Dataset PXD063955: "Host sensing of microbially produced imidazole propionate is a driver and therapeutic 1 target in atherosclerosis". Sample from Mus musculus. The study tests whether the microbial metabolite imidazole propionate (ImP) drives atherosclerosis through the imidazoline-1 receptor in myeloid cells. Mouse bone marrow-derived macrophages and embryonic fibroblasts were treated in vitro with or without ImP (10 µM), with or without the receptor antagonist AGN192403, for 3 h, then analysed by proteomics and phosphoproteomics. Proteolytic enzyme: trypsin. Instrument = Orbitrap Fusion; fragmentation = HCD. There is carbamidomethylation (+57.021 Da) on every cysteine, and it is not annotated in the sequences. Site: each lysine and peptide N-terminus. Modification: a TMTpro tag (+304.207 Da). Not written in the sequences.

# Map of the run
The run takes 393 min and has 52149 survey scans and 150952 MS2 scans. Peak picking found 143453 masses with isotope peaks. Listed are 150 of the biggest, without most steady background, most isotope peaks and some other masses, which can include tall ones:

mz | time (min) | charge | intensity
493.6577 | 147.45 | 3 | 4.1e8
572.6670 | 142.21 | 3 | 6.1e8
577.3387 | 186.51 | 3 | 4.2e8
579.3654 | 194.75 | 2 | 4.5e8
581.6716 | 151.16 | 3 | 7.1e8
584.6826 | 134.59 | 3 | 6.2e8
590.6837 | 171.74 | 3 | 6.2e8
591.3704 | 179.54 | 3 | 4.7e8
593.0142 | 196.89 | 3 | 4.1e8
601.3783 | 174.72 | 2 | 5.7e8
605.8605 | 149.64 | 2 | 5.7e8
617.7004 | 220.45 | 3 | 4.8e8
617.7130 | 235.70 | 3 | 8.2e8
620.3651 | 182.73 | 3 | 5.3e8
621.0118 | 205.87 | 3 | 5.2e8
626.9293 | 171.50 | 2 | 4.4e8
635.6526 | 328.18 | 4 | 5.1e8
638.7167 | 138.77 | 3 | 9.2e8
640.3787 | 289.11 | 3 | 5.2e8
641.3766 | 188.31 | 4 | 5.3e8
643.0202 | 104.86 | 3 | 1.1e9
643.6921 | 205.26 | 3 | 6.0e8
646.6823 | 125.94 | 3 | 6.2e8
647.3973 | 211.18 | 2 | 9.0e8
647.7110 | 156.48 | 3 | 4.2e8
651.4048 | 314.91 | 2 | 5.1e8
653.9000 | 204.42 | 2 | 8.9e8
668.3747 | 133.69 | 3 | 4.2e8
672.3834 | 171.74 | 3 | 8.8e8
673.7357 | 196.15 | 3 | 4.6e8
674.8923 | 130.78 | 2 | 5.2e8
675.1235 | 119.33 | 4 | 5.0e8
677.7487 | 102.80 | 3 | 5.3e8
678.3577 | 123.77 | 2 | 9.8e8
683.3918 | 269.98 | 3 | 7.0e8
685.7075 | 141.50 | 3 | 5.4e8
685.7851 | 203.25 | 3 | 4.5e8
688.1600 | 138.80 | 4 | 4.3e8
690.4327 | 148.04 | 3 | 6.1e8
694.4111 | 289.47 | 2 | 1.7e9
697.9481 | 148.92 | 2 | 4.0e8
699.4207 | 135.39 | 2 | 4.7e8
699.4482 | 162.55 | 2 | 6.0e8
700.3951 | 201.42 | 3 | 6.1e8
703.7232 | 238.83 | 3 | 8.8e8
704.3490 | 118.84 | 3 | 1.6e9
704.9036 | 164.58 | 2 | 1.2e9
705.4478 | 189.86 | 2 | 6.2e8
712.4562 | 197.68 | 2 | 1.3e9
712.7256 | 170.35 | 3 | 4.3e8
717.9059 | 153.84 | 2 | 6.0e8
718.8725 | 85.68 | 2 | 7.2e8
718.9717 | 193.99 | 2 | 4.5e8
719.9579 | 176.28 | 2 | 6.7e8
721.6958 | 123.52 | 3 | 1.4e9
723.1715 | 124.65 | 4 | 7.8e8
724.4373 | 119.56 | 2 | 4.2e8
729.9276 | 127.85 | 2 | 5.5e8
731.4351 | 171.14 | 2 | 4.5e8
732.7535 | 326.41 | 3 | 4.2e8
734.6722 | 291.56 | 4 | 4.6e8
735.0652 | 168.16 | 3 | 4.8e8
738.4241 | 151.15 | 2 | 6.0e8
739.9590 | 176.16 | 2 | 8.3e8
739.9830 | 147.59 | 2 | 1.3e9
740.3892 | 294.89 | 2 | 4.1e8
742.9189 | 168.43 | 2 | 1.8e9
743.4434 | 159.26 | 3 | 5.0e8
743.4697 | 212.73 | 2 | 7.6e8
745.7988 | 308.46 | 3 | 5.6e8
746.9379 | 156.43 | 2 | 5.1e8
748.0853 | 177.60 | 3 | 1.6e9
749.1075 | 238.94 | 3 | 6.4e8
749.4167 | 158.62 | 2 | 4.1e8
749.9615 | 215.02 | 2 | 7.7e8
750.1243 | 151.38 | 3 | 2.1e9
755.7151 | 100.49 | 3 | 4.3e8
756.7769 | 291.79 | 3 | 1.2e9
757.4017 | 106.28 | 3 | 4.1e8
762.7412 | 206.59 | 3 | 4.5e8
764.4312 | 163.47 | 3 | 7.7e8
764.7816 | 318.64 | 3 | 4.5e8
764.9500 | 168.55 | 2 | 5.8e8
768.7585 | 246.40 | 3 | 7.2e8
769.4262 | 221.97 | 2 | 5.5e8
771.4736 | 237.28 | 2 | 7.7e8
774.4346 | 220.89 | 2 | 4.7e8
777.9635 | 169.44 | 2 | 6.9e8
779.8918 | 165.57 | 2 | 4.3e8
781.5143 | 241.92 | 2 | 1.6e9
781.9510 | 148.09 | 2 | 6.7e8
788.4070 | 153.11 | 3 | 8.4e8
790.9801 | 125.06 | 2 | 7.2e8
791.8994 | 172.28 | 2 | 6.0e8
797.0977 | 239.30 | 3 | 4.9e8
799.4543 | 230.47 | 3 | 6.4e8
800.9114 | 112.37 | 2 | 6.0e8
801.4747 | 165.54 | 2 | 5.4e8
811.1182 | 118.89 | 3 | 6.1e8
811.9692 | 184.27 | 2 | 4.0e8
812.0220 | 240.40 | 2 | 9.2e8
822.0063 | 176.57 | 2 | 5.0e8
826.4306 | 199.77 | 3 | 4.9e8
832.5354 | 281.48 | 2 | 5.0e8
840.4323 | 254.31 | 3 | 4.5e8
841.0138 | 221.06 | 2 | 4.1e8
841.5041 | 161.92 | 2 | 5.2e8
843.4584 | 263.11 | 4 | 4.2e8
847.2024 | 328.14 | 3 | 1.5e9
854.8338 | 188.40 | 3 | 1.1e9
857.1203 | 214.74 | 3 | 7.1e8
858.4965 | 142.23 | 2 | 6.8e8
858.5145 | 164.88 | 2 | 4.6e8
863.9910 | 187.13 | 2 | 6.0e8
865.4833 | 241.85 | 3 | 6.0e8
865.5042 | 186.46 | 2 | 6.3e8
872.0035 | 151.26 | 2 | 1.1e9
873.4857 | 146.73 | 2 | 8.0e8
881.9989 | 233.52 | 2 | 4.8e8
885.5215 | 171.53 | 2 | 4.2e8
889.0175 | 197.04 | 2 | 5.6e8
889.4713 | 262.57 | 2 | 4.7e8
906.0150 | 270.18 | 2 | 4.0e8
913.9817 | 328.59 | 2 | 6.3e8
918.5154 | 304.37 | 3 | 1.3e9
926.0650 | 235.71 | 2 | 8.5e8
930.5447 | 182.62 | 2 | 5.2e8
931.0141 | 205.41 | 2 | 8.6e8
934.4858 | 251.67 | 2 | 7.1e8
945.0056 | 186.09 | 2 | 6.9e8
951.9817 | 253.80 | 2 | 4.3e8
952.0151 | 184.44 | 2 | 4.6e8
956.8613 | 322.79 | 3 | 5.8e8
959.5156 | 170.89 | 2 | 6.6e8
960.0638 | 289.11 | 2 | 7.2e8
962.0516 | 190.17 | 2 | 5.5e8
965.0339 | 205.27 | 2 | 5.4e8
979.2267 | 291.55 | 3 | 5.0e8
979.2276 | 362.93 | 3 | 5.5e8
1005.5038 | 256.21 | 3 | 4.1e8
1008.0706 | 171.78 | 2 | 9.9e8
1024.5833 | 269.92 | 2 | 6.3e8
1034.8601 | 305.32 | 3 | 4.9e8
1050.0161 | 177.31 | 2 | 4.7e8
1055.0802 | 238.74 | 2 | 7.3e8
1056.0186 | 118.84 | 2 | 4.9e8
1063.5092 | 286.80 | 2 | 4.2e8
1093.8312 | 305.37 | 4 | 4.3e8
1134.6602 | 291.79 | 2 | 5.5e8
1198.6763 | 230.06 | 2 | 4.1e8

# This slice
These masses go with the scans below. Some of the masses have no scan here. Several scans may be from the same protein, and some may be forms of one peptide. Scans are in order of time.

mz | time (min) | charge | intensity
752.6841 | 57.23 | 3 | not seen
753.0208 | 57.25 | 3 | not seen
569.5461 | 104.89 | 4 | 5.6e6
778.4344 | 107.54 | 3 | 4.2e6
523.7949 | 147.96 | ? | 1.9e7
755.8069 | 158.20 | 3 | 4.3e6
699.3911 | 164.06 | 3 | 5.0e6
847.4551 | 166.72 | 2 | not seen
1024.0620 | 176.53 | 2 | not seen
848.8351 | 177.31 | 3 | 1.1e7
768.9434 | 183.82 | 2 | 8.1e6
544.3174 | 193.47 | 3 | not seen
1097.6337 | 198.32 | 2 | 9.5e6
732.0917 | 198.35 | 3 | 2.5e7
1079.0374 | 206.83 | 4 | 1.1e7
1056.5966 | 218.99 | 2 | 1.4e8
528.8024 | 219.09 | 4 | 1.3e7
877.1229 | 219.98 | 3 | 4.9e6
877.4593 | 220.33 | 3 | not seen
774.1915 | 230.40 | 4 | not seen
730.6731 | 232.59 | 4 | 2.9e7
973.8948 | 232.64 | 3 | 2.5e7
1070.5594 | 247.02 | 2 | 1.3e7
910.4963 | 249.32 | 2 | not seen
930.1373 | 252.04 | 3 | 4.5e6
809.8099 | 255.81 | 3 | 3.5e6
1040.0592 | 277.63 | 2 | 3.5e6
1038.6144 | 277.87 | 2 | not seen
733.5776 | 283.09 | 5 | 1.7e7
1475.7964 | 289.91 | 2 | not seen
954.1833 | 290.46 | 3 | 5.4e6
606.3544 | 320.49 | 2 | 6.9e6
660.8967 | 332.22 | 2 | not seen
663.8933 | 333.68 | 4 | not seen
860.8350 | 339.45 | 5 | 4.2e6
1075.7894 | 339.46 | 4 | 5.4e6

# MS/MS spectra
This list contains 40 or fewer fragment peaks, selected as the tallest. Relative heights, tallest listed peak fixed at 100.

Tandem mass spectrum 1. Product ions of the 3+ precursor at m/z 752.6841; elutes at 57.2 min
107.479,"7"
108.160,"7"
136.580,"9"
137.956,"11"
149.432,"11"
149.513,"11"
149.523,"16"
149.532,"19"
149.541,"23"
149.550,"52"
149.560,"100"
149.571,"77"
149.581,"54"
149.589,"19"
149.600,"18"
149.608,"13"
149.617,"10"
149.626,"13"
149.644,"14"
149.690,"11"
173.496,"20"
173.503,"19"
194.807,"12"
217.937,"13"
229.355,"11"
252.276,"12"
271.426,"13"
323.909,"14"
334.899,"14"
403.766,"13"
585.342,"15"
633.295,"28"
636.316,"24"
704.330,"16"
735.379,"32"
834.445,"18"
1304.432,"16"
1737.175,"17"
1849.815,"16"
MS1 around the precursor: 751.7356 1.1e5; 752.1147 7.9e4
Match: GGCGVVGGGGSCGSVAGAGGTDR [tentative, 60%]
Source protein: Zinc finger protein 609 (Znf609, Q8BZ47), if the peptide is right
Fragment ions:
- y7+, 633.295
- b4+, 636.316
- y8+, 704.330
- b5+, 735.379
- b6+, 834.445

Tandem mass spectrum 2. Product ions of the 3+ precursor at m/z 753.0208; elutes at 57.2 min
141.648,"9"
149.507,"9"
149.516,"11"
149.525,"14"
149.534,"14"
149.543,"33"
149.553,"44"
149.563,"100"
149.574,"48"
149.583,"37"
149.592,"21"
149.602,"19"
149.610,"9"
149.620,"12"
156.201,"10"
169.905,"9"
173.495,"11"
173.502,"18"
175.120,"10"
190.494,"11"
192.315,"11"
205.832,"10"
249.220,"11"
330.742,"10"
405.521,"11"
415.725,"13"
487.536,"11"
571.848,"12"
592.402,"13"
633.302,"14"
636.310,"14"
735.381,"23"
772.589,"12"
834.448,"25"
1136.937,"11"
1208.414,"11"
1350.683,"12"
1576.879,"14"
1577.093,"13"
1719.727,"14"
Match: GGCGVVGGGGSCGSVAGAGGTDR via the M+1 peak [tentative, 60%]
Source protein: Zinc finger protein 609 (Znf609, Q8BZ47), if the peptide is right
Fragment ions:
- y1+, 175.120
- y7+, 633.302
- b4+, 636.310
- b5+, 735.381
- b6+, 834.448

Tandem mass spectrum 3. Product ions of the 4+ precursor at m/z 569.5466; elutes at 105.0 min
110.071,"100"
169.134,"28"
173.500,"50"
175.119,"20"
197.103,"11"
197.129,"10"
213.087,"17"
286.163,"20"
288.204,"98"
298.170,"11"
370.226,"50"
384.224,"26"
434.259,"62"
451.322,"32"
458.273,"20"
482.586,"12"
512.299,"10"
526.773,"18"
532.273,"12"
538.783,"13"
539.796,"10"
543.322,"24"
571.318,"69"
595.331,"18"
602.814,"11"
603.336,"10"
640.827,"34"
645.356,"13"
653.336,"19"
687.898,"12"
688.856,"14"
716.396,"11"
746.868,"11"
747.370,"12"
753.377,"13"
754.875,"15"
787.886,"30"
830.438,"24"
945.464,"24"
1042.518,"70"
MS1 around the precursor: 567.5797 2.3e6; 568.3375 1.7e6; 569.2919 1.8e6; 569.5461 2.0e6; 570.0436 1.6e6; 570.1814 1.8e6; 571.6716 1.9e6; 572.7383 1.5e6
Match: EHPVIESHPDNALEDLR [confident, 99%]
Source protein: NEDD8-activating enzyme E1 regulatory subunit (Nae1, Q8VBW6)
Fragment ions:
- imm H, 110.071
- internal-PV-CO, 169.134
- y1+, 175.119
- internal-PV, 197.129
- internal-PD, 213.087
- b2++, 286.163
- y2+, 288.204
- b4++, 384.224
- b1+, 434.259
- b10+++, 482.586
- y4+, 532.273
- b7-H2O++, 539.796
- a2+, 543.322
- b2+, 571.318
- y5+, 645.356
- y6+, 716.396
- y13++, 754.875
- y7+, 830.438
- y8+, 945.464
- y9+, 1042.518

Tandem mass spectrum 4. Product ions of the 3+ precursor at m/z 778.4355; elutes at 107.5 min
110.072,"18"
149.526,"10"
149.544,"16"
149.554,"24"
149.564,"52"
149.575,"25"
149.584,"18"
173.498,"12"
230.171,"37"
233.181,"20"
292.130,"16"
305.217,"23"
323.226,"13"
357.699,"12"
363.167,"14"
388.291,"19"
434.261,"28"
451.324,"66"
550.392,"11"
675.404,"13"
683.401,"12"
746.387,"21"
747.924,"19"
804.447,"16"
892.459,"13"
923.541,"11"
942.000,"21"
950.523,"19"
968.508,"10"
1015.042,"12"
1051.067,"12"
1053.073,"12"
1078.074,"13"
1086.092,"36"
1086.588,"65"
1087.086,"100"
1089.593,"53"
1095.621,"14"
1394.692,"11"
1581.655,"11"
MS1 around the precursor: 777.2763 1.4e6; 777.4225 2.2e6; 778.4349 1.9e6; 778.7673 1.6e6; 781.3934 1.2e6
Match: EQLEEKECEVK [confident, 99%]
Source protein: Liprin-beta-1 (Ppfibp1, Q8C8U0)
Fragment ions:
- cleaved tag, 305.217
- b1+, 434.261
- y1+, 451.324
- y2+, 550.392
- b3+, 675.404
- b6++, 683.401
- b7++, 747.924
- b4+, 804.447
- b9++, 892.459
- b10++, 942.000
- y10++, 950.523
- y5+, 968.508

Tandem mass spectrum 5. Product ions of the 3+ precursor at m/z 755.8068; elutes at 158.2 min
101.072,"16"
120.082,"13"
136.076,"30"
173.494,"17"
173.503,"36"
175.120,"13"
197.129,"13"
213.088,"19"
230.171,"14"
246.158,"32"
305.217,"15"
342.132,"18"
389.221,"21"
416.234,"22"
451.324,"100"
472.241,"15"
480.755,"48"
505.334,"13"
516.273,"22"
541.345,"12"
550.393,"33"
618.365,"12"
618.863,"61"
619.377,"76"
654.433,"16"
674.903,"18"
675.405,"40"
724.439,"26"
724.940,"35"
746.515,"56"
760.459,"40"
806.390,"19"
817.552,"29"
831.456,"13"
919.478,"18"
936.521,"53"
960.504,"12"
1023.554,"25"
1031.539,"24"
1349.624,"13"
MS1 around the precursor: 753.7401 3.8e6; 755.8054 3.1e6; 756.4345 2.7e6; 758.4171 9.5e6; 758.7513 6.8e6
Match: TKAPDDLVAPVVK [confident, 99%]
Source protein: U4/U6 small nuclear ribonucleoprotein Prp4 (Prpf4, Q9DAW6)
Fragment ions:
- cleaved tag, 305.217
- y1+, 451.324
- y2+, 550.393
- b6++, 618.863
- b7++, 675.405
- b8++, 724.940
- y4+, 746.515
- b9++, 760.459
- y5+, 817.552

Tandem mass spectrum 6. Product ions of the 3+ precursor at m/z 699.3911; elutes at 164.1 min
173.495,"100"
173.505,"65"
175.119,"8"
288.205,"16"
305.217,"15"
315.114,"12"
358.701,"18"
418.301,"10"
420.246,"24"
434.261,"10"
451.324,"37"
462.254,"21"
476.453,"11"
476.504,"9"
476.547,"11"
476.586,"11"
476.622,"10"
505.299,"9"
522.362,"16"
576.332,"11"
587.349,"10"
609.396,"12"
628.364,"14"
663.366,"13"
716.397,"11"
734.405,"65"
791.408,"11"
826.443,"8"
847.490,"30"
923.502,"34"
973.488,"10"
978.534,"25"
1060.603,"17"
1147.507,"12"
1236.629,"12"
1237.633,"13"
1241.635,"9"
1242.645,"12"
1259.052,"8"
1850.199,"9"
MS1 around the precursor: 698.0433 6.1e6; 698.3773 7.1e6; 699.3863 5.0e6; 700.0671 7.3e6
Match: EAASAIVNLPGCSAK [confident, 99%]
Source protein: Coatomer subunit gamma-1 (Copg1, Q9QZE5)
Fragment ions:
- cleaved tag, 305.217
- internal-PGC, 315.114
- b1+, 434.261
- y1+, 451.324
- y6++, 462.254
- b2+, 505.299
- y2+, 522.362
- b3+, 576.332
- y3+, 609.396
- b4+, 663.366
- b5-H2O+, 716.397
- b5+, 734.405
- y5+, 826.443
- b6+, 847.490
- y6+, 923.502
- b8+, 1060.603

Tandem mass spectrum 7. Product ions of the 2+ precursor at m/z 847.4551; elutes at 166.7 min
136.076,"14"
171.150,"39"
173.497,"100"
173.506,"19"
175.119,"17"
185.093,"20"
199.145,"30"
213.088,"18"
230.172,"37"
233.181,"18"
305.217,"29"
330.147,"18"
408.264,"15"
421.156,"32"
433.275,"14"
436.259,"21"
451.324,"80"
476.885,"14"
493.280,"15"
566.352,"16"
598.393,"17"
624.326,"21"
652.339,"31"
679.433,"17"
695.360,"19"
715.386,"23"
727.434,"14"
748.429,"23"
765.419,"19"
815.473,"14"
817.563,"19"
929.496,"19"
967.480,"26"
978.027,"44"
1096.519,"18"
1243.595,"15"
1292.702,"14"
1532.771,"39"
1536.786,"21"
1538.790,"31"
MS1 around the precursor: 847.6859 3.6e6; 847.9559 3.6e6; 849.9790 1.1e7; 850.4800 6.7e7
Match: MSEISDEFK [confident, 99%]
Source protein: Coatomer subunit gamma-1 (Copg1, Q9QZE5)
Fragment ions:
- cleaved tag, 305.217
- a1+, 408.264
- b1+, 436.259
- y1+, 451.324
- y2+, 598.393
- b3+, 652.339
- y3+, 727.434
- b4+, 765.419
- y5+, 929.496
- b6+, 967.480
- b7+, 1096.519
- b8+, 1243.595

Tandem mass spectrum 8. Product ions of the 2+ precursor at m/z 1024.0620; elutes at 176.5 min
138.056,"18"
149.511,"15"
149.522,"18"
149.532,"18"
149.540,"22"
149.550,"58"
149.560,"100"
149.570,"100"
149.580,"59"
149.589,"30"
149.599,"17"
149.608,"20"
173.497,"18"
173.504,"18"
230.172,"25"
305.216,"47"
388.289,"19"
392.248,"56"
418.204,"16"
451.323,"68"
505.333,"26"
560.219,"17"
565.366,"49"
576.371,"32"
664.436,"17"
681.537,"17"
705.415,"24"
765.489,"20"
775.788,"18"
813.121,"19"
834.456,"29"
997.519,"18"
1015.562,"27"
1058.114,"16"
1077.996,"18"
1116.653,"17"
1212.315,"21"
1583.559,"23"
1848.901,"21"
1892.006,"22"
Match: SLAEEYGLDTVNK [confident, 99%]
Source protein: NEDD8-activating enzyme E1 regulatory subunit (Nae1, Q8VBW6)
Fragment ions:
- cleaved tag, 305.216
- b1+, 392.248
- y1+, 451.323
- b2+, 505.333
- y2+, 565.366
- b3+, 576.371
- y3+, 664.436
- b4+, 705.415
- y4+, 765.489
- b5+, 834.456
- b6+, 997.519
- precursor-NH3++, 1015.562

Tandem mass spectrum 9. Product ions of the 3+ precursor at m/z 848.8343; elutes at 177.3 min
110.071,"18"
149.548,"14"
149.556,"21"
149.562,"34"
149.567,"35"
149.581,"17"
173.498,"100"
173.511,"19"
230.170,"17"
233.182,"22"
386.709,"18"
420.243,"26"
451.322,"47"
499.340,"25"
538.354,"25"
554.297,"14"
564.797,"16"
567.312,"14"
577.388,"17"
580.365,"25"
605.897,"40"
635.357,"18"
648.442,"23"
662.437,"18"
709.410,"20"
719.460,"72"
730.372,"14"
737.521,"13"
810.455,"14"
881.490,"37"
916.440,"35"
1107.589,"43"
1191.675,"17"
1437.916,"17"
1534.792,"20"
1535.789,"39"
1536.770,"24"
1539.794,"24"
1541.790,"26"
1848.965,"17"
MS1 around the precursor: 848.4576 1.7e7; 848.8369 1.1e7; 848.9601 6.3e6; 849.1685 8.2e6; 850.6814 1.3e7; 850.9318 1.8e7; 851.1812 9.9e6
Match: KIFVGGLNPEATEEK [confident, 99%]
Source protein: Heterogeneous nuclear ribonucleoprotein A/B (Hnrnpab, Q99020)
Fragment ions:
- y1+, 451.322
- b3++, 499.340
- y7++, 554.297
- b5++, 577.388
- y2+, 580.365
- b6++, 605.897
- b7++, 662.437
- y3+, 709.410
- b8++, 719.460
- b1+, 737.521
- y4+, 810.455
- y5+, 881.490
- y7+, 1107.589
- b8+, 1437.916

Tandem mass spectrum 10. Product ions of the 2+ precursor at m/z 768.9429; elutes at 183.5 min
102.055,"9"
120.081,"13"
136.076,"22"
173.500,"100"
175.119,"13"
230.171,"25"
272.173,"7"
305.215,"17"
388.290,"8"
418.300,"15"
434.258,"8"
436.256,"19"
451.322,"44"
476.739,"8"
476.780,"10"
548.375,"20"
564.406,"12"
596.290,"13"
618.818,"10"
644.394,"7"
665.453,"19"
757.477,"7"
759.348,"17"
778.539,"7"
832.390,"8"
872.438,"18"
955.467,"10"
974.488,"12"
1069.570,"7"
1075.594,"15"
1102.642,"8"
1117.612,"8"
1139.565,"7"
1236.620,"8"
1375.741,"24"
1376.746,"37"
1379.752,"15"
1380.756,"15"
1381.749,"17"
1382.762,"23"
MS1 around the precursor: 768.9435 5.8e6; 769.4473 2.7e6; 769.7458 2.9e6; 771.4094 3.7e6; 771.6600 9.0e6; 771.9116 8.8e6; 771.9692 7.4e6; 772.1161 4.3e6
Match: MCYLTIK [confident, 99%]
Source protein: Coatomer subunit gamma-1 (Copg1, Q9QZE5) (or a close relative)
Fragment ions:
- imm Y, 136.076
- cleaved tag, 305.215
- b1+, 436.256
- y1+, 451.322
- y2+, 564.406
- b2+, 596.290
- y3+, 665.453
- b3+, 759.348
- y4+, 778.539
- b4+, 872.438
- b5-H2O+, 955.467

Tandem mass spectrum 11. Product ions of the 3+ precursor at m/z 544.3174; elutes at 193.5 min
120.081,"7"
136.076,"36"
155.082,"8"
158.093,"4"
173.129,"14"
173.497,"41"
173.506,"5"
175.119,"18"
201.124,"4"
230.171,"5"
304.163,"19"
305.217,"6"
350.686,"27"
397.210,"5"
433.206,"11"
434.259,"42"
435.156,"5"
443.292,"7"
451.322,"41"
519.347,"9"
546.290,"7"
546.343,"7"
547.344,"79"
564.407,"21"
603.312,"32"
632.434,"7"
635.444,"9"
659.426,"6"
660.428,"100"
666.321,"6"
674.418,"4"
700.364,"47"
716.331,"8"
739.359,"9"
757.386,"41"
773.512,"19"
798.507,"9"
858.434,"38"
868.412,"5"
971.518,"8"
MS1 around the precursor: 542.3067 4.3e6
Match: ELLLTGPGLEER [confident, 99%]
Source protein: Leucine-rich repeat-containing protein 47 (Lrrc47, Q505F5)
Fragment ions:
- internal-GP, 155.082
- y1-NH3+, 158.093
- y1+, 175.119
- y2+, 304.163
- cleaved tag, 305.217
- y6++, 350.686
- internal-PGLE, 397.210
- y3+, 433.206
- b1+, 434.259
- a2+, 519.347
- y4+, 546.290
- b2+, 547.344
- y5+, 603.312
- a3+, 632.434
- b3+, 660.428
- y6+, 700.364
- y7+, 757.386
- b4+, 773.512
- y8+, 858.434
- y9+, 971.518

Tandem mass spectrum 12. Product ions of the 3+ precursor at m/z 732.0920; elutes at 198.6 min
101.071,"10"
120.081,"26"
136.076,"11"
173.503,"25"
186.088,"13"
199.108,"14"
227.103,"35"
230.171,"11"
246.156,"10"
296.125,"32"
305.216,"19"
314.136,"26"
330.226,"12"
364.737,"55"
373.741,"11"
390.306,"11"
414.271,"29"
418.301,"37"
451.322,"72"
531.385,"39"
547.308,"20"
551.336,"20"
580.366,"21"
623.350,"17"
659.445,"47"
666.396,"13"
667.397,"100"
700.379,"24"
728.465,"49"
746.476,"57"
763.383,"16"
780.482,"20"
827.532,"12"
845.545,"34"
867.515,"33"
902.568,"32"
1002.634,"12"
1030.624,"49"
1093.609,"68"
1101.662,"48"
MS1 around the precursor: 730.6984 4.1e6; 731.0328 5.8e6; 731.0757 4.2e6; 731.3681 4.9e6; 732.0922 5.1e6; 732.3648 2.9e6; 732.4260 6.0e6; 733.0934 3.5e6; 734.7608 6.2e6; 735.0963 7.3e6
Match: LLQSVGQAPESISEK [confident, 99%]
Source protein: NEDD8-activating enzyme E1 regulatory subunit (Nae1, Q8VBW6)
Fragment ions:
- imm Q, 101.071
- internal-GQ, 186.088
- internal-PE-CO, 199.108
- internal-PE, 227.103
- internal-PES-H2O, 296.125
- cleaved tag, 305.216
- internal-PES, 314.136
- a1+, 390.306
- b1+, 418.301
- y1+, 451.322
- b2+, 531.385
- y7++, 547.308
- y2+, 580.366
- b3+, 659.445
- y3+, 667.397
- b4-H2O+, 728.465
- b4+, 746.476
- y4+, 780.482
- b5-H2O+, 827.532
- b5+, 845.545
- y5+, 867.515
- b6+, 902.568
- a7+, 1002.634
- b7+, 1030.624
- y7+, 1093.609
- b8+, 1101.662

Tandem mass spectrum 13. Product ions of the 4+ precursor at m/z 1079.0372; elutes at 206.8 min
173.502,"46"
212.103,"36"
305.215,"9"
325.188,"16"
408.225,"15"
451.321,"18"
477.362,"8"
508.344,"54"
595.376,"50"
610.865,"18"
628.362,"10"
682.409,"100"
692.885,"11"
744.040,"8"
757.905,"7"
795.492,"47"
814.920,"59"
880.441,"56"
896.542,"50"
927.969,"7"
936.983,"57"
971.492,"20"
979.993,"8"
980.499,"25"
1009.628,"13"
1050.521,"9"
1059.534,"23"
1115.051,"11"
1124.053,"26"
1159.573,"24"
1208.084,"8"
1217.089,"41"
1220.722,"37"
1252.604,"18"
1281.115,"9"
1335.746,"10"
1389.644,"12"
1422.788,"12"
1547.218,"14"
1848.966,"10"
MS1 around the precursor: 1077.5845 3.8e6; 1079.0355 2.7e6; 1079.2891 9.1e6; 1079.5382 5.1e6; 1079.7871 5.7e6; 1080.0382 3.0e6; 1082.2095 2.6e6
Match: STSENKEEDMLSGTEADAGCGLSDPNLTLSSGK [confident, 99%]
Source protein: Leucine-rich repeat-containing protein 47 (Lrrc47, Q505F5)
Fragment ions:
- internal-PN, 212.103
- cleaved tag, 305.215
- internal-PNL, 325.188
- y1+, 451.321
- y2+, 508.344
- y3+, 595.376
- y9++, 610.865
- b6++, 628.362
- y4+, 682.409
- b7++, 692.885
- y5+, 795.492
- b9++, 814.920
- b10++, 880.441
- y6+, 896.542
- b11++, 936.983
- b12-H2O++, 971.492
- b12++, 980.499
- y7+, 1009.628
- b14-H2O++, 1050.521
- b14++, 1059.534
- b15-H2O++, 1115.051
- b15++, 1124.053
- b16++, 1159.573
- b17-H2O++, 1208.084
- b17++, 1217.089
- y9+, 1220.722
- b18++, 1252.604
- b19++, 1281.115
- y10+, 1335.746
- b21++, 1389.644
- y11+, 1422.788
- b24++, 1547.218

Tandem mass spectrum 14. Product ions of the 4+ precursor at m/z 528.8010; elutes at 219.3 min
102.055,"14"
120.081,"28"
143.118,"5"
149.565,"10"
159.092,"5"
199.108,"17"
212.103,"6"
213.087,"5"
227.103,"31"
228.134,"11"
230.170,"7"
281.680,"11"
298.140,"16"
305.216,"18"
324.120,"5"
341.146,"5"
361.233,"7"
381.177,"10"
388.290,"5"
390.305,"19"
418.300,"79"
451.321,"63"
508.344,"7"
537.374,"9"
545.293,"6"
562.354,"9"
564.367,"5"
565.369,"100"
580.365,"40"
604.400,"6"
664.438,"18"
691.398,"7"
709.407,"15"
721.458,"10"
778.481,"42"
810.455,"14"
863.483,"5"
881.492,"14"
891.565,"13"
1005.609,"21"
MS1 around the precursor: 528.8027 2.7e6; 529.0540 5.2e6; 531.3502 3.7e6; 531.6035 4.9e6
Against scan 9, the neutral mass is about 432.31 Da lighter. Shared peaks include scan 9's y1+, y2+, y3+, y4+ and y5+. Moved by the same mass: scan 9's b8+ to 1005.609 (b7+ here).
Match: IFVGGLNPEATEEK [confident, 99%]
Source protein: Heterogeneous nuclear ribonucleoprotein A/B (Hnrnpab, Q99020)
Fragment ions:
- imm E, 102.055
- imm F, 120.081
- internal-PE-CO, 199.108
- internal-NP, 212.103
- internal-PE, 227.103
- internal-LN, 228.134
- y2-H2O++, 281.680
- internal-PEA, 298.140
- cleaved tag, 305.216
- internal-NPE, 341.146
- a1+, 390.305
- b1+, 418.300
- y1+, 451.321
- a2+, 537.374
- y7-H2O++, 545.293
- y2-H2O+, 562.354
- b2+, 565.369
- y2+, 580.365
- b3+, 664.438
- y3-H2O+, 691.398
- y3+, 709.407
- b4+, 721.458
- b5+, 778.481
- y4+, 810.455
- y5-H2O+, 863.483
- y5+, 881.492
- b6+, 891.565
- b7+, 1005.609

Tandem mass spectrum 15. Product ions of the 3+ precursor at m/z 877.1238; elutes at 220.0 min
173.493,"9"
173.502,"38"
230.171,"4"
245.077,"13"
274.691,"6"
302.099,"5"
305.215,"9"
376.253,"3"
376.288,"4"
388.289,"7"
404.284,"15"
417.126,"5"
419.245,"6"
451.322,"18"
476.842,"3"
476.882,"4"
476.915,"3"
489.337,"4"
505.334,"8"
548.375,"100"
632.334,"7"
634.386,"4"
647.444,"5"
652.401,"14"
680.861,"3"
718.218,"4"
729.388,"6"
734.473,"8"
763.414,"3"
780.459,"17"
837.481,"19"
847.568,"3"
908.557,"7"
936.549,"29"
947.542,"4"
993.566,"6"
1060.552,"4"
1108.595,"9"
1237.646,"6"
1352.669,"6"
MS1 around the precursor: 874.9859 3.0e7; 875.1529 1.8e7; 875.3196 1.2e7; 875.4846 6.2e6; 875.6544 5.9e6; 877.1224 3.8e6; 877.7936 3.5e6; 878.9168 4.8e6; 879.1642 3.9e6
Match: VTFQGVGDEDGEDEISVPK [confident, 99%]
Source protein: CD2 antigen cytoplasmic tail-binding protein 2 (Cd2bp2, Q9CWK3)
Fragment ions:
- internal-DE, 245.077
- y2++, 274.691
- internal-GDE, 302.099
- cleaved tag, 305.215
- a1+, 376.288
- b1+, 404.284
- internal-GDED, 417.126
- y1+, 451.322
- b2+, 505.334
- y2+, 548.375
- b3-H2O+, 634.386
- y3+, 647.444
- b3+, 652.401
- y4+, 734.473
- b4+, 780.459
- b5+, 837.481
- a6+, 908.557
- b6+, 936.549
- b7+, 993.566
- b8+, 1108.595
- b9+, 1237.646
- b10+, 1352.669

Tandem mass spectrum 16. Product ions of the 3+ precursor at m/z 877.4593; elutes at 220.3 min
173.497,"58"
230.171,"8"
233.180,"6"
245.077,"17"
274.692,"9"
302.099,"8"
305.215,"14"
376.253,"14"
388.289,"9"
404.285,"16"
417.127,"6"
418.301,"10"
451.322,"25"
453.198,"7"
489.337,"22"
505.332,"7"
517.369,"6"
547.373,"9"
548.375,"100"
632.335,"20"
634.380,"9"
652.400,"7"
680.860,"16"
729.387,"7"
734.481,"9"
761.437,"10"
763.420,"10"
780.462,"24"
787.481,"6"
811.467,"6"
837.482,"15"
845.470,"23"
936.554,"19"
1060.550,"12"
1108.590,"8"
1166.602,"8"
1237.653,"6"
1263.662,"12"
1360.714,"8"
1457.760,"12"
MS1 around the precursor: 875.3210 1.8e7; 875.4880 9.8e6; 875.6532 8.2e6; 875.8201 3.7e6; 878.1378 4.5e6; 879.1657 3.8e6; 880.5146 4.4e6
Match: VTFQGVGDEDGEDEISVPK via the M+1 peak [confident, 99%]
Source protein: CD2 antigen cytoplasmic tail-binding protein 2 (Cd2bp2, Q9CWK3)
Fragment ions:
- internal-DE, 245.077
- y2++, 274.692
- internal-GDE, 302.099
- cleaved tag, 305.215
- b1+, 404.285
- internal-GDED, 417.127
- y1+, 451.322
- b2+, 505.332
- y2+, 548.375
- b3+, 652.400
- y4+, 734.481
- b4+, 780.462
- b5+, 837.482
- b6+, 936.554
- b8+, 1108.590
- b9+, 1237.653

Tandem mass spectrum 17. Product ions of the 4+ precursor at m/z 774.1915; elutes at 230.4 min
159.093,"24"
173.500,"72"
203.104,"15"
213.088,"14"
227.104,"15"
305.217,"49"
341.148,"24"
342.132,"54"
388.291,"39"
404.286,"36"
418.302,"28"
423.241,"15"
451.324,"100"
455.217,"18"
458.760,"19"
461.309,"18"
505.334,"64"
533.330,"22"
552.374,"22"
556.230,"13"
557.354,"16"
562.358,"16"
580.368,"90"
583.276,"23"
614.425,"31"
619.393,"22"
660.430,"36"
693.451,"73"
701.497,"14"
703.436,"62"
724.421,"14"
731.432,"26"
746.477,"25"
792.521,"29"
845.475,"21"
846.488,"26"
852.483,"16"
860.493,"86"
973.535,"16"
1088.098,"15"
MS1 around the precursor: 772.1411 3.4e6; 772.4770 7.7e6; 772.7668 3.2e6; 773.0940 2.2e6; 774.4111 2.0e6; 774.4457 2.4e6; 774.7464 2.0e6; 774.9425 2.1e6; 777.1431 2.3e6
Match: VTPENAGQWKPDELQVLEK [confident, 99%]
Source protein: Mediator of RNA polymerase II transcription subunit 14 (Med14, A2ABV5)
Fragment ions:
- imm W, 159.093
- internal-PD, 213.088
- internal-PE, 227.104
- cleaved tag, 305.217
- internal-PEN, 341.148
- internal-PDE, 342.132
- b1+, 404.286
- y1+, 451.324
- internal-PDEL, 455.217
- b2+, 505.334
- y2-H2O+, 562.358
- y2+, 580.368
- internal-PDELQ, 583.276
- internal-WK, 619.393
- y3+, 693.451
- a4+, 703.436
- b4+, 731.432
- y4+, 792.521
- b5+, 845.475
- b10++, 860.493
- b7+, 973.535

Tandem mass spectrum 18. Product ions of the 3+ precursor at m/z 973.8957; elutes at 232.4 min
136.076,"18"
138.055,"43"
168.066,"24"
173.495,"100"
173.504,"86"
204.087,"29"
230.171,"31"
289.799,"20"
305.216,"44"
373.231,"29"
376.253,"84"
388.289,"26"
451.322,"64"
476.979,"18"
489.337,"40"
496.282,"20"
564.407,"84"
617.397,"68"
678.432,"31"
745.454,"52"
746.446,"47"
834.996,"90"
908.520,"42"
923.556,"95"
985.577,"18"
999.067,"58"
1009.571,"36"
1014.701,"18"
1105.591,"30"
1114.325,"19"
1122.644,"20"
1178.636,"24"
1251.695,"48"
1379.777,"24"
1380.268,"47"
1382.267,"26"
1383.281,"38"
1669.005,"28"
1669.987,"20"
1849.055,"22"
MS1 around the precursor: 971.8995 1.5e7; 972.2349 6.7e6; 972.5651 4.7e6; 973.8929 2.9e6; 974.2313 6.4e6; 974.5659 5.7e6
Match: ALQQYTLEPSEKPFDLK [confident, 99%]
Source protein: Coatomer subunit gamma-1 (Copg1, Q9QZE5)
Fragment ions:
- imm Y, 136.076
- cleaved tag, 305.216
- b1+, 376.253
- y1+, 451.322
- b2+, 489.337
- y2+, 564.407
- b3+, 617.397
- y6++, 678.432
- b4+, 745.454
- y9++, 834.996
- b5+, 908.520
- y5+, 923.556
- b12++, 999.067
- b6+, 1009.571
- b7+, 1122.644
- b15++, 1178.636
- b8+, 1251.695

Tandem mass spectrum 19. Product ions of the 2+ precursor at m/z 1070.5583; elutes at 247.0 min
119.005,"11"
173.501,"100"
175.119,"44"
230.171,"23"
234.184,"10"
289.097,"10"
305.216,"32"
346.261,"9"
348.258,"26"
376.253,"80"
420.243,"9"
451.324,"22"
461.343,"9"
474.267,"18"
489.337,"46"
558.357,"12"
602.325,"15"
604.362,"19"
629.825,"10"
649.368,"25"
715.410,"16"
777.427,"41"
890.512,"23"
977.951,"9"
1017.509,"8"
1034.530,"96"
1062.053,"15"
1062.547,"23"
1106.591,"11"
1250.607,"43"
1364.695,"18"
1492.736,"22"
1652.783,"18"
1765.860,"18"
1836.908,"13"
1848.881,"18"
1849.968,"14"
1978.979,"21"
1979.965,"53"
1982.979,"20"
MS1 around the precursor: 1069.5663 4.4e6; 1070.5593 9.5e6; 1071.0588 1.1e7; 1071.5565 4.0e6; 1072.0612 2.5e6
Match: ALCQITDSTMLQAVER [confident, 99%]
Source protein: Coatomer subunit gamma-1 (Copg1, Q9QZE5)
Fragment ions:
- y1+, 175.119
- internal-CQ, 289.097
- cleaved tag, 305.216
- a1+, 348.258
- b1+, 376.253
- a2+, 461.343
- y4+, 474.267
- b2+, 489.337
- y5+, 602.325
- b3+, 649.368
- y6+, 715.410
- b4+, 777.427
- b5+, 890.512
- y9-NH3+, 1017.509
- y9+, 1034.530
- precursor-NH3++, 1062.053
- precursor-NH3++ isotope, 1062.547
- b7+, 1106.591
- y11+, 1250.607

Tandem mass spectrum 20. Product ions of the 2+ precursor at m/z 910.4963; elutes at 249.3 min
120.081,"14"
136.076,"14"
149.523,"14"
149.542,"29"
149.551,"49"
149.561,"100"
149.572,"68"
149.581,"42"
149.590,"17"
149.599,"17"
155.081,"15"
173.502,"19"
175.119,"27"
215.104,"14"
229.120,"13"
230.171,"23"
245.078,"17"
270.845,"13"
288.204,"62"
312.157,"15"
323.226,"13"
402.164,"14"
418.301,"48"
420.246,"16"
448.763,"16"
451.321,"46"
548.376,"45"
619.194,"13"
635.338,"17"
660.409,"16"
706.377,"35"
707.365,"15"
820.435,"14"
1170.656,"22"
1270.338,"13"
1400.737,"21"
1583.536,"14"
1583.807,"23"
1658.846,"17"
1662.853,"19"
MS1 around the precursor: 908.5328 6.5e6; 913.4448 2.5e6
Match: DTEGLIQEINDLR [fairly confident, 90%]
Source protein: Liprin-beta-1 (Ppfibp1, Q8C8U0)
Fragment ions:
- y1+, 175.119
- y2+, 288.204
- b1+, 420.246
- b4+, 707.365
- b5+, 820.435
- y10+, 1170.656
- y12+, 1400.737

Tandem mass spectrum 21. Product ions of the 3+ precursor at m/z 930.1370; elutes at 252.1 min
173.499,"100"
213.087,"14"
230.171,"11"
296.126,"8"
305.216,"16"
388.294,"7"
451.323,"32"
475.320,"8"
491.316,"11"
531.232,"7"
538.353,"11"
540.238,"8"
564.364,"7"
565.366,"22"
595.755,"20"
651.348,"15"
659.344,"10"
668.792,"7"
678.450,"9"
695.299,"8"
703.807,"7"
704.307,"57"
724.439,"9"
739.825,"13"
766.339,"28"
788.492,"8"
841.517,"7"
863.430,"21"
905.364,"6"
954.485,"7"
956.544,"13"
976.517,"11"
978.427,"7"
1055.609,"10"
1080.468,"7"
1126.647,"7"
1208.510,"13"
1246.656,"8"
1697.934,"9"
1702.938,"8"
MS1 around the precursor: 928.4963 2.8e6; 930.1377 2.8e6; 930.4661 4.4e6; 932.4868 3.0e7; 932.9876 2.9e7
Match: SVCPDLVGNAPASFDDDWSK [fairly confident, 90%]
Source protein: Synaptojanin-1 (Synj1, Q8CHC4)
Fragment ions:
- cleaved tag, 305.216
- y1+, 451.323
- b2+, 491.316
- y2+, 538.353
- b3+, 651.348
- y3+, 724.439
- b5+, 863.430
- y5+, 954.485
- b6+, 976.517
- b9+, 1246.656

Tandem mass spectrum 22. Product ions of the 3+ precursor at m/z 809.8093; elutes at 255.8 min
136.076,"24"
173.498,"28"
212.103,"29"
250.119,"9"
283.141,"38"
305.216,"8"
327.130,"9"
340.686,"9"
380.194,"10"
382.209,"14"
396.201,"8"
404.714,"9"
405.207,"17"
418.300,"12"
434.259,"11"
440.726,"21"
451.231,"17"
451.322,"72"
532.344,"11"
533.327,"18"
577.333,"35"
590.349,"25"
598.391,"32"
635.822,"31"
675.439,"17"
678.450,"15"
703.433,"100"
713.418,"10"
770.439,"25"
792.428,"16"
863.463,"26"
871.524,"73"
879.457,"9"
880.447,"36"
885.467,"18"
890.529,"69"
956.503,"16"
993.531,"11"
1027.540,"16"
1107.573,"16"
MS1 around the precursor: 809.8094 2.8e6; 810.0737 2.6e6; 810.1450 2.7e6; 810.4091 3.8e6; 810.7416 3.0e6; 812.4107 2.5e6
Match: EVGIPAPNAVATLPDNIK [fairly confident, 90%]
Source protein: Zinc finger protein 609 (Znf609, Q8BZ47)
Fragment ions:
- internal-PN, 212.103
- internal-APN, 283.141
- cleaved tag, 305.216
- internal-PDN, 327.130
- internal-PAPN, 380.194
- internal-PNAV, 382.209
- b1+, 434.259
- internal-PAPNA, 451.231
- y1+, 451.322
- b2+, 533.327
- b3+, 590.349
- a4+, 675.439
- y3+, 678.450
- b4+, 703.433
- y12-NH3++, 770.439
- b6+, 871.524
- y5+, 890.529
Further peaks fit a co-eluting peptide: LNM(ox)EAINYMAADGDFK (3+, m/z 809.74): b2+ 532.344, y2+ 598.391, y3+ 713.418, b5+ 879.457, y5+ 885.467, y6+ 956.503, y7+ 1027.540

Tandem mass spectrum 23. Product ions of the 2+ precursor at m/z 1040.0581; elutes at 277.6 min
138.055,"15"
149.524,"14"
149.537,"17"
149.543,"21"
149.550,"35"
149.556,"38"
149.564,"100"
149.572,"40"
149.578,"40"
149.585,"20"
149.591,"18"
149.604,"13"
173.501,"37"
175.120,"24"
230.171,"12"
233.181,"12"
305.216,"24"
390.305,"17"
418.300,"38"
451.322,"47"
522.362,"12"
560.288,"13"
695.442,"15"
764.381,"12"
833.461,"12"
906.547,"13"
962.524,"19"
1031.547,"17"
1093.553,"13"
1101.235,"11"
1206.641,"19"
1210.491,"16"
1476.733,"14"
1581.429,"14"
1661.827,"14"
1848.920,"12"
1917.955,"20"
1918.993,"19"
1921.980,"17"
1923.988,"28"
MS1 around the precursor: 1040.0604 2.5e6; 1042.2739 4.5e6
Match: LNATEEMLQQELLSR [confident, 99%]
Source protein: Liprin-beta-1 (Ppfibp1, Q8C8U0)
Fragment ions:
- y1+, 175.120
- cleaved tag, 305.216
- a1+, 390.305
- b1+, 418.300
- b5+, 833.461
- b6+, 962.524
- precursor-NH3++, 1031.547
- b7+, 1093.553
- b8+, 1206.641
- y12+, 1476.733
- y14+, 1661.827

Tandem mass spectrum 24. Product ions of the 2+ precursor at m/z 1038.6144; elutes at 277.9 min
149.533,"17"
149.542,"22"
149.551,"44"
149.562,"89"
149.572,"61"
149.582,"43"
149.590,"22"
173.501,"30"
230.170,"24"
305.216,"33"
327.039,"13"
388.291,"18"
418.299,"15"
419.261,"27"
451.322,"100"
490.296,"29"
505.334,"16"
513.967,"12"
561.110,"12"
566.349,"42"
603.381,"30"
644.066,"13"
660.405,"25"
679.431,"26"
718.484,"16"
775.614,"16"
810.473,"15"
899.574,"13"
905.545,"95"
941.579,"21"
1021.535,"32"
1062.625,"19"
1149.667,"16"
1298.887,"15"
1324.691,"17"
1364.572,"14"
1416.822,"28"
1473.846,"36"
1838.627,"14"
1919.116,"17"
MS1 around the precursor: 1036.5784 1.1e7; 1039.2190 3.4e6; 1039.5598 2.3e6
Match: NALGPGLSPELGPLPALR [fairly confident, 90%]
Source protein: Leucine-rich repeat-containing protein 47 (Lrrc47, Q505F5)
Fragment ions:
- cleaved tag, 305.216
- b1+, 419.261
- b2+, 490.296
- b3+, 603.381
- b4+, 660.405
- y10+, 1062.625
- y11+, 1149.667
- y14+, 1416.822
- y15+, 1473.846

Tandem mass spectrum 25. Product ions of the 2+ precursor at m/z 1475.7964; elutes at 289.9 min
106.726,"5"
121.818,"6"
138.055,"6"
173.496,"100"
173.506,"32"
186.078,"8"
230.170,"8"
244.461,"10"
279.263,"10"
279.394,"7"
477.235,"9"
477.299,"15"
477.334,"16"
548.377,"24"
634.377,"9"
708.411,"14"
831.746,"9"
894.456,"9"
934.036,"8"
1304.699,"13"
Match: TLDLSNNQLTEIPAELADCPK [fairly confident, 90%]
Source protein: Leucine-rich repeat-containing protein 47 (Lrrc47, Q505F5)
Fragment ions:
- y2+, 548.377
- b3+, 634.377
- y3+, 708.411
- y5+, 894.456
- y9+, 1304.699

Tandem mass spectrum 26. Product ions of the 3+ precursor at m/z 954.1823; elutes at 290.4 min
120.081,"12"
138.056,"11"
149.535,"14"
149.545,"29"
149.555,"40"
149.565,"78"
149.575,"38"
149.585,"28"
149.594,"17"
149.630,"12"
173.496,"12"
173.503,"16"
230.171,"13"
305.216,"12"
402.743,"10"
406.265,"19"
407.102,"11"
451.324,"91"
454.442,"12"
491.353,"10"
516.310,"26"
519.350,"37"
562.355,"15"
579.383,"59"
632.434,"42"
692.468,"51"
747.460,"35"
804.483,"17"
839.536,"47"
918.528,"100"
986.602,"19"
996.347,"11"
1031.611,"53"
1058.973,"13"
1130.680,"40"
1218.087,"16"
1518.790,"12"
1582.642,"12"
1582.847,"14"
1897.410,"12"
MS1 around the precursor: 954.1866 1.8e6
Match: TIIDGNLVSGEDAGNNFFLQK [confident, 99%]
Source protein: NEDD8-activating enzyme E1 regulatory subunit (Nae1, Q8VBW6)
Fragment ions:
- imm F, 120.081
- cleaved tag, 305.216
- b1+, 406.265
- y1+, 451.324
- a2+, 491.353
- b2+, 519.350
- y2-NH3+, 562.355
- y2+, 579.383
- b3+, 632.434
- y3+, 692.468
- b4+, 747.460
- b5+, 804.483
- y4+, 839.536
- b6+, 918.528
- y5+, 986.602
- b7+, 1031.611
- b8+, 1130.680

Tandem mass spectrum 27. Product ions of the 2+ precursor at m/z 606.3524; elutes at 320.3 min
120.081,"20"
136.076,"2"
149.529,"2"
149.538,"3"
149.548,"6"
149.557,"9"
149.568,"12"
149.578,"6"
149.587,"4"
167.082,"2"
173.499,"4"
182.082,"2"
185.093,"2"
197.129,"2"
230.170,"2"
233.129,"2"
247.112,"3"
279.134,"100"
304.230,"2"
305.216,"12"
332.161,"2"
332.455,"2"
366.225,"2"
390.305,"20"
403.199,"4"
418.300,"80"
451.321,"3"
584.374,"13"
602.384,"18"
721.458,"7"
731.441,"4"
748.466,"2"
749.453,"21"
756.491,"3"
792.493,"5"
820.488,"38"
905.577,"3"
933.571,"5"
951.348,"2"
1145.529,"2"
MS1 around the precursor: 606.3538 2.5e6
Match: LPSFAIPY [confident, 99%]
Source protein: Mediator of RNA polymerase II transcription subunit 14 (Med14, A2ABV5)
Fragment ions:
- imm F, 120.081
- imm Y, 136.076
- internal-PS-H2O, 167.082
- y1+, 182.082
- internal-PS, 185.093
- y2+, 279.134
- cleaved tag, 305.216
- internal-PSF, 332.161
- a1+, 390.305
- internal-PSFA, 403.199
- b1+, 418.300
- b3-H2O+, 584.374
- b3+, 602.384
- a4+, 721.458
- b4-H2O+, 731.441
- b4+, 749.453
- a5+, 792.493
- b5+, 820.488
- a6+, 905.577
- b6+, 933.571

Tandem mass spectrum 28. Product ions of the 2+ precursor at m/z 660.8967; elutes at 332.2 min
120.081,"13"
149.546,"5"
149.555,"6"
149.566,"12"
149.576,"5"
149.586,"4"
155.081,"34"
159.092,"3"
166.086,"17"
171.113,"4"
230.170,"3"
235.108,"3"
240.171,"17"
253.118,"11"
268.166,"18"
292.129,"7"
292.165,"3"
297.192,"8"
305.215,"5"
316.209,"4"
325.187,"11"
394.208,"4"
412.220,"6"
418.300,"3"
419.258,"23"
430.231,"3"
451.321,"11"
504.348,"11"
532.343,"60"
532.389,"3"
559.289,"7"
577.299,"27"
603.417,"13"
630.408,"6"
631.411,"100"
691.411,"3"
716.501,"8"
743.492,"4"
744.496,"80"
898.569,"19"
Match: NLVLPGIGSF [confident, 99%]
Source protein: NEDD8-activating enzyme E1 regulatory subunit (Nae1, Q8VBW6)
Fragment ions:
- imm F, 120.081
- internal-PG, 155.081
- y1+, 166.086
- internal-GI, 171.113
- y2-H2O+, 235.108
- y2+, 253.118
- internal-LPG, 268.166
- y3-H2O+, 292.129
- cleaved tag, 305.215
- internal-PGIG, 325.187
- internal-PGIGS, 412.220
- b1+, 419.258
- a2+, 504.348
- b2+, 532.343
- y6-H2O+, 559.289
- y6+, 577.299
- a3+, 603.417
- b3+, 631.411
- a4+, 716.501
- b4+, 744.496
- b6+, 898.569

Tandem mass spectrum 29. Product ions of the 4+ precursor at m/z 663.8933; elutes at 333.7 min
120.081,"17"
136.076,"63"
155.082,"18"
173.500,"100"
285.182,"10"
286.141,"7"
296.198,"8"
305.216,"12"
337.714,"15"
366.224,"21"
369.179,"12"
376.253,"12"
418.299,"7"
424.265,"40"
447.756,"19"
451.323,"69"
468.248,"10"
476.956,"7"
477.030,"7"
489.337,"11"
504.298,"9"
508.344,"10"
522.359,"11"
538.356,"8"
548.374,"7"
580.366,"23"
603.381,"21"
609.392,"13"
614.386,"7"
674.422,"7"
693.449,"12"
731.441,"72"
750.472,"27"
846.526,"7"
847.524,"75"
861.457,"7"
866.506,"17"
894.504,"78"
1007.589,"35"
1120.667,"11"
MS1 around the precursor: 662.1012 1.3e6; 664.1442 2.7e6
Match: ALNAGYILN(deam)GLTVSIPGLEK [fairly confident, 85%]
Source protein: Coatomer subunit gamma-1 (Copg1, Q9QZE5)
Fragment ions:
- imm Y, 136.076
- internal-PG, 155.082
- internal-LN(deam)G, 286.141
- cleaved tag, 305.216
- b1+, 376.253
- y5++, 424.265
- y1+, 451.323
- b2+, 489.337
- y2+, 580.366
- b3+, 603.381
- b4+, 674.422
- y3+, 693.449
- b5+, 731.441
- y4+, 750.472
- y5+, 847.524
- a6+, 866.506
- b6+, 894.504
- b7+, 1007.589
- b8+, 1120.667

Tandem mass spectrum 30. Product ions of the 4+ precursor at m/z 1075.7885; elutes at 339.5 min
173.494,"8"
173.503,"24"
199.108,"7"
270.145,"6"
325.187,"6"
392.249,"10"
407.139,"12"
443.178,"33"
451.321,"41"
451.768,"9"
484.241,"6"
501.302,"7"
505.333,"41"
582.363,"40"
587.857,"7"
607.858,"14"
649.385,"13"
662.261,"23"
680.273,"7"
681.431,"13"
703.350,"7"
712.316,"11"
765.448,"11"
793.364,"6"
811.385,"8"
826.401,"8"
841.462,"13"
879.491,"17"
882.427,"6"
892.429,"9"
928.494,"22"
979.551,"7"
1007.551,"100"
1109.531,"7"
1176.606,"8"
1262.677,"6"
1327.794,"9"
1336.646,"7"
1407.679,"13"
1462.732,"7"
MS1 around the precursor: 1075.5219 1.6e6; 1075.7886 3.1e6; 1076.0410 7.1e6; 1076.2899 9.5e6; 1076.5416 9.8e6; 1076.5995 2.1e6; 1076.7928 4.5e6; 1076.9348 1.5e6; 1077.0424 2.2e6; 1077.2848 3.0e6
Match: SLPYNQPGTCYTLVALPTEDPTAVACTFSCVMK [fairly confident, 90%]
Source protein: Coatomer subunit gamma-1 (Copg1, Q9QZE5)
Fragment ions:
- internal-PT, 199.108
- internal-PTA, 270.145
- b1+, 392.249
- internal-PTED, 443.178
- y1+, 451.321
- b2+, 505.333
- y2+, 582.363
- internal-PGTCYT, 680.273
- y3+, 681.431
- b4+, 765.448
- y4+, 841.462
- b5+, 879.491
- y5+, 928.494
- a6+, 979.551
- b6+, 1007.551
- y17++, 1109.531
- y7+, 1176.606
- b9+, 1262.677
- y8+, 1336.646
- y9+, 1407.679

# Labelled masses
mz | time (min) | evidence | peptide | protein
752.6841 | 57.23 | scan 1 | GGCGVVGGGGSCGSVAGAGGTDR (uncertain) | Znf609, if the peptide is right
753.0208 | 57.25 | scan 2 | GGCGVVGGGGSCGSVAGAGGTDR via the M+1 peak (uncertain) | Znf609, if the peptide is right
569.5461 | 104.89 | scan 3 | EHPVIESHPDNALEDLR | Nae1
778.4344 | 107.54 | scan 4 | EQLEEKECEVK | Ppfibp1
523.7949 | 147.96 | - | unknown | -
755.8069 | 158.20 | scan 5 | TKAPDDLVAPVVK | Prpf4
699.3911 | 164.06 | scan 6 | EAASAIVNLPGCSAK | Copg1
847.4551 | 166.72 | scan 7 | MSEISDEFK | Copg1
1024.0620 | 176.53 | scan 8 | SLAEEYGLDTVNK | Nae1
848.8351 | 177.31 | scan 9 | KIFVGGLNPEATEEK | Hnrnpab
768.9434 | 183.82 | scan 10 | MCYLTIK | Copg1 (or a close relative)
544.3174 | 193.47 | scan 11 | ELLLTGPGLEER | Lrrc47
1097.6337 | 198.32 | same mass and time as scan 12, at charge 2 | LLQSVGQAPESISEK | Nae1
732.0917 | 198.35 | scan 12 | LLQSVGQAPESISEK | Nae1
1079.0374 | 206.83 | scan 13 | STSENKEEDMLSGTEADAGCGLSDPNLTLSSGK | Lrrc47
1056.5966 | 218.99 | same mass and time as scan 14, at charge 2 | IFVGGLNPEATEEK | Hnrnpab
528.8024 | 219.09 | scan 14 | IFVGGLNPEATEEK | Hnrnpab
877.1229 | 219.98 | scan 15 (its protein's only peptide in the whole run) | VTFQGVGDEDGEDEISVPK | Cd2bp2 (rests on one peptide)
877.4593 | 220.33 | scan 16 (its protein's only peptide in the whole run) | VTFQGVGDEDGEDEISVPK via the M+1 peak | Cd2bp2 (rests on one peptide)
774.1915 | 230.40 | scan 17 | VTPENAGQWKPDELQVLEK | Med14
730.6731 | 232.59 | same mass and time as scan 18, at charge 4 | ALQQYTLEPSEKPFDLK | Copg1
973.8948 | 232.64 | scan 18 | ALQQYTLEPSEKPFDLK | Copg1
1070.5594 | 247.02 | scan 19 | ALCQITDSTMLQAVER | Copg1
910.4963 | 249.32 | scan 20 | DTEGLIQEINDLR | Ppfibp1
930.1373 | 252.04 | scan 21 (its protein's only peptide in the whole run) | SVCPDLVGNAPASFDDDWSK | Synj1 (rests on one peptide)
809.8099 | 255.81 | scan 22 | EVGIPAPNAVATLPDNIK | Znf609
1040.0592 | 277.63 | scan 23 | LNATEEMLQQELLSR | Ppfibp1
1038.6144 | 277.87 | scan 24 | NALGPGLSPELGPLPALR | Lrrc47
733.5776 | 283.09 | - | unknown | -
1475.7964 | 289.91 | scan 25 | TLDLSNNQLTEIPAELADCPK | Lrrc47
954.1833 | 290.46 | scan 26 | TIIDGNLVSGEDAGNNFFLQK | Nae1
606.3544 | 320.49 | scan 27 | LPSFAIPY | Med14
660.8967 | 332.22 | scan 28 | NLVLPGIGSF | Nae1
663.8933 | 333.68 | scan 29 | ALNAGYILN(deam)GLTVSIPGLEK | Copg1
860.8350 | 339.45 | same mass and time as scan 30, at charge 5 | SLPYNQPGTCYTLVALPTEDPTAVACTFSCVMK | Copg1
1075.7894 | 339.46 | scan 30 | SLPYNQPGTCYTLVALPTEDPTAVACTFSCVMK | Copg1

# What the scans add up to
- Scans 3, 8, 12, 26 and 28: 5 peptides of NEDD8-activating enzyme E1 regulatory subunit (Nae1, Q8VBW6). These scans cover residues 48-78, 168-184, 364-378 and 397-409 of its 534 residues.
- Scans 4, 20 and 23: 3 peptides of Liprin-beta-1 (Ppfibp1, Q8C8U0). These scans cover residues 148-162, 199-211 and 240-250 of its 969 residues.
- Scans 6, 7, 10, 18, 19, 29 and 30: 7 peptides of Coatomer subunit gamma-1 (Copg1, Q9QZE5). These scans cover residues 87-93, 127-142, 269-283, 368-376, 541-577 and 697-729 of its 874 residues. 1 of the peptides could also come from a close relative.
- Scans 9 and 14: 2 peptides of Heterogeneous nuclear ribonucleoprotein A/B (Hnrnpab, Q99020). These scans cover residues 160-174 of its 285 residues.
- Scans 11, 13, 24 and 25: 4 peptides of Leucine-rich repeat-containing protein 47 (Lrrc47, Q505F5). These scans cover residues 25-36, 87-104, 208-228 and 508-540 of its 581 residues.
- Scans 17 and 27: 2 peptides of Mediator of RNA polymerase II transcription subunit 14 (Med14, A2ABV5). These scans cover residues 155-162 and 1270-1288 of its 1459 residues.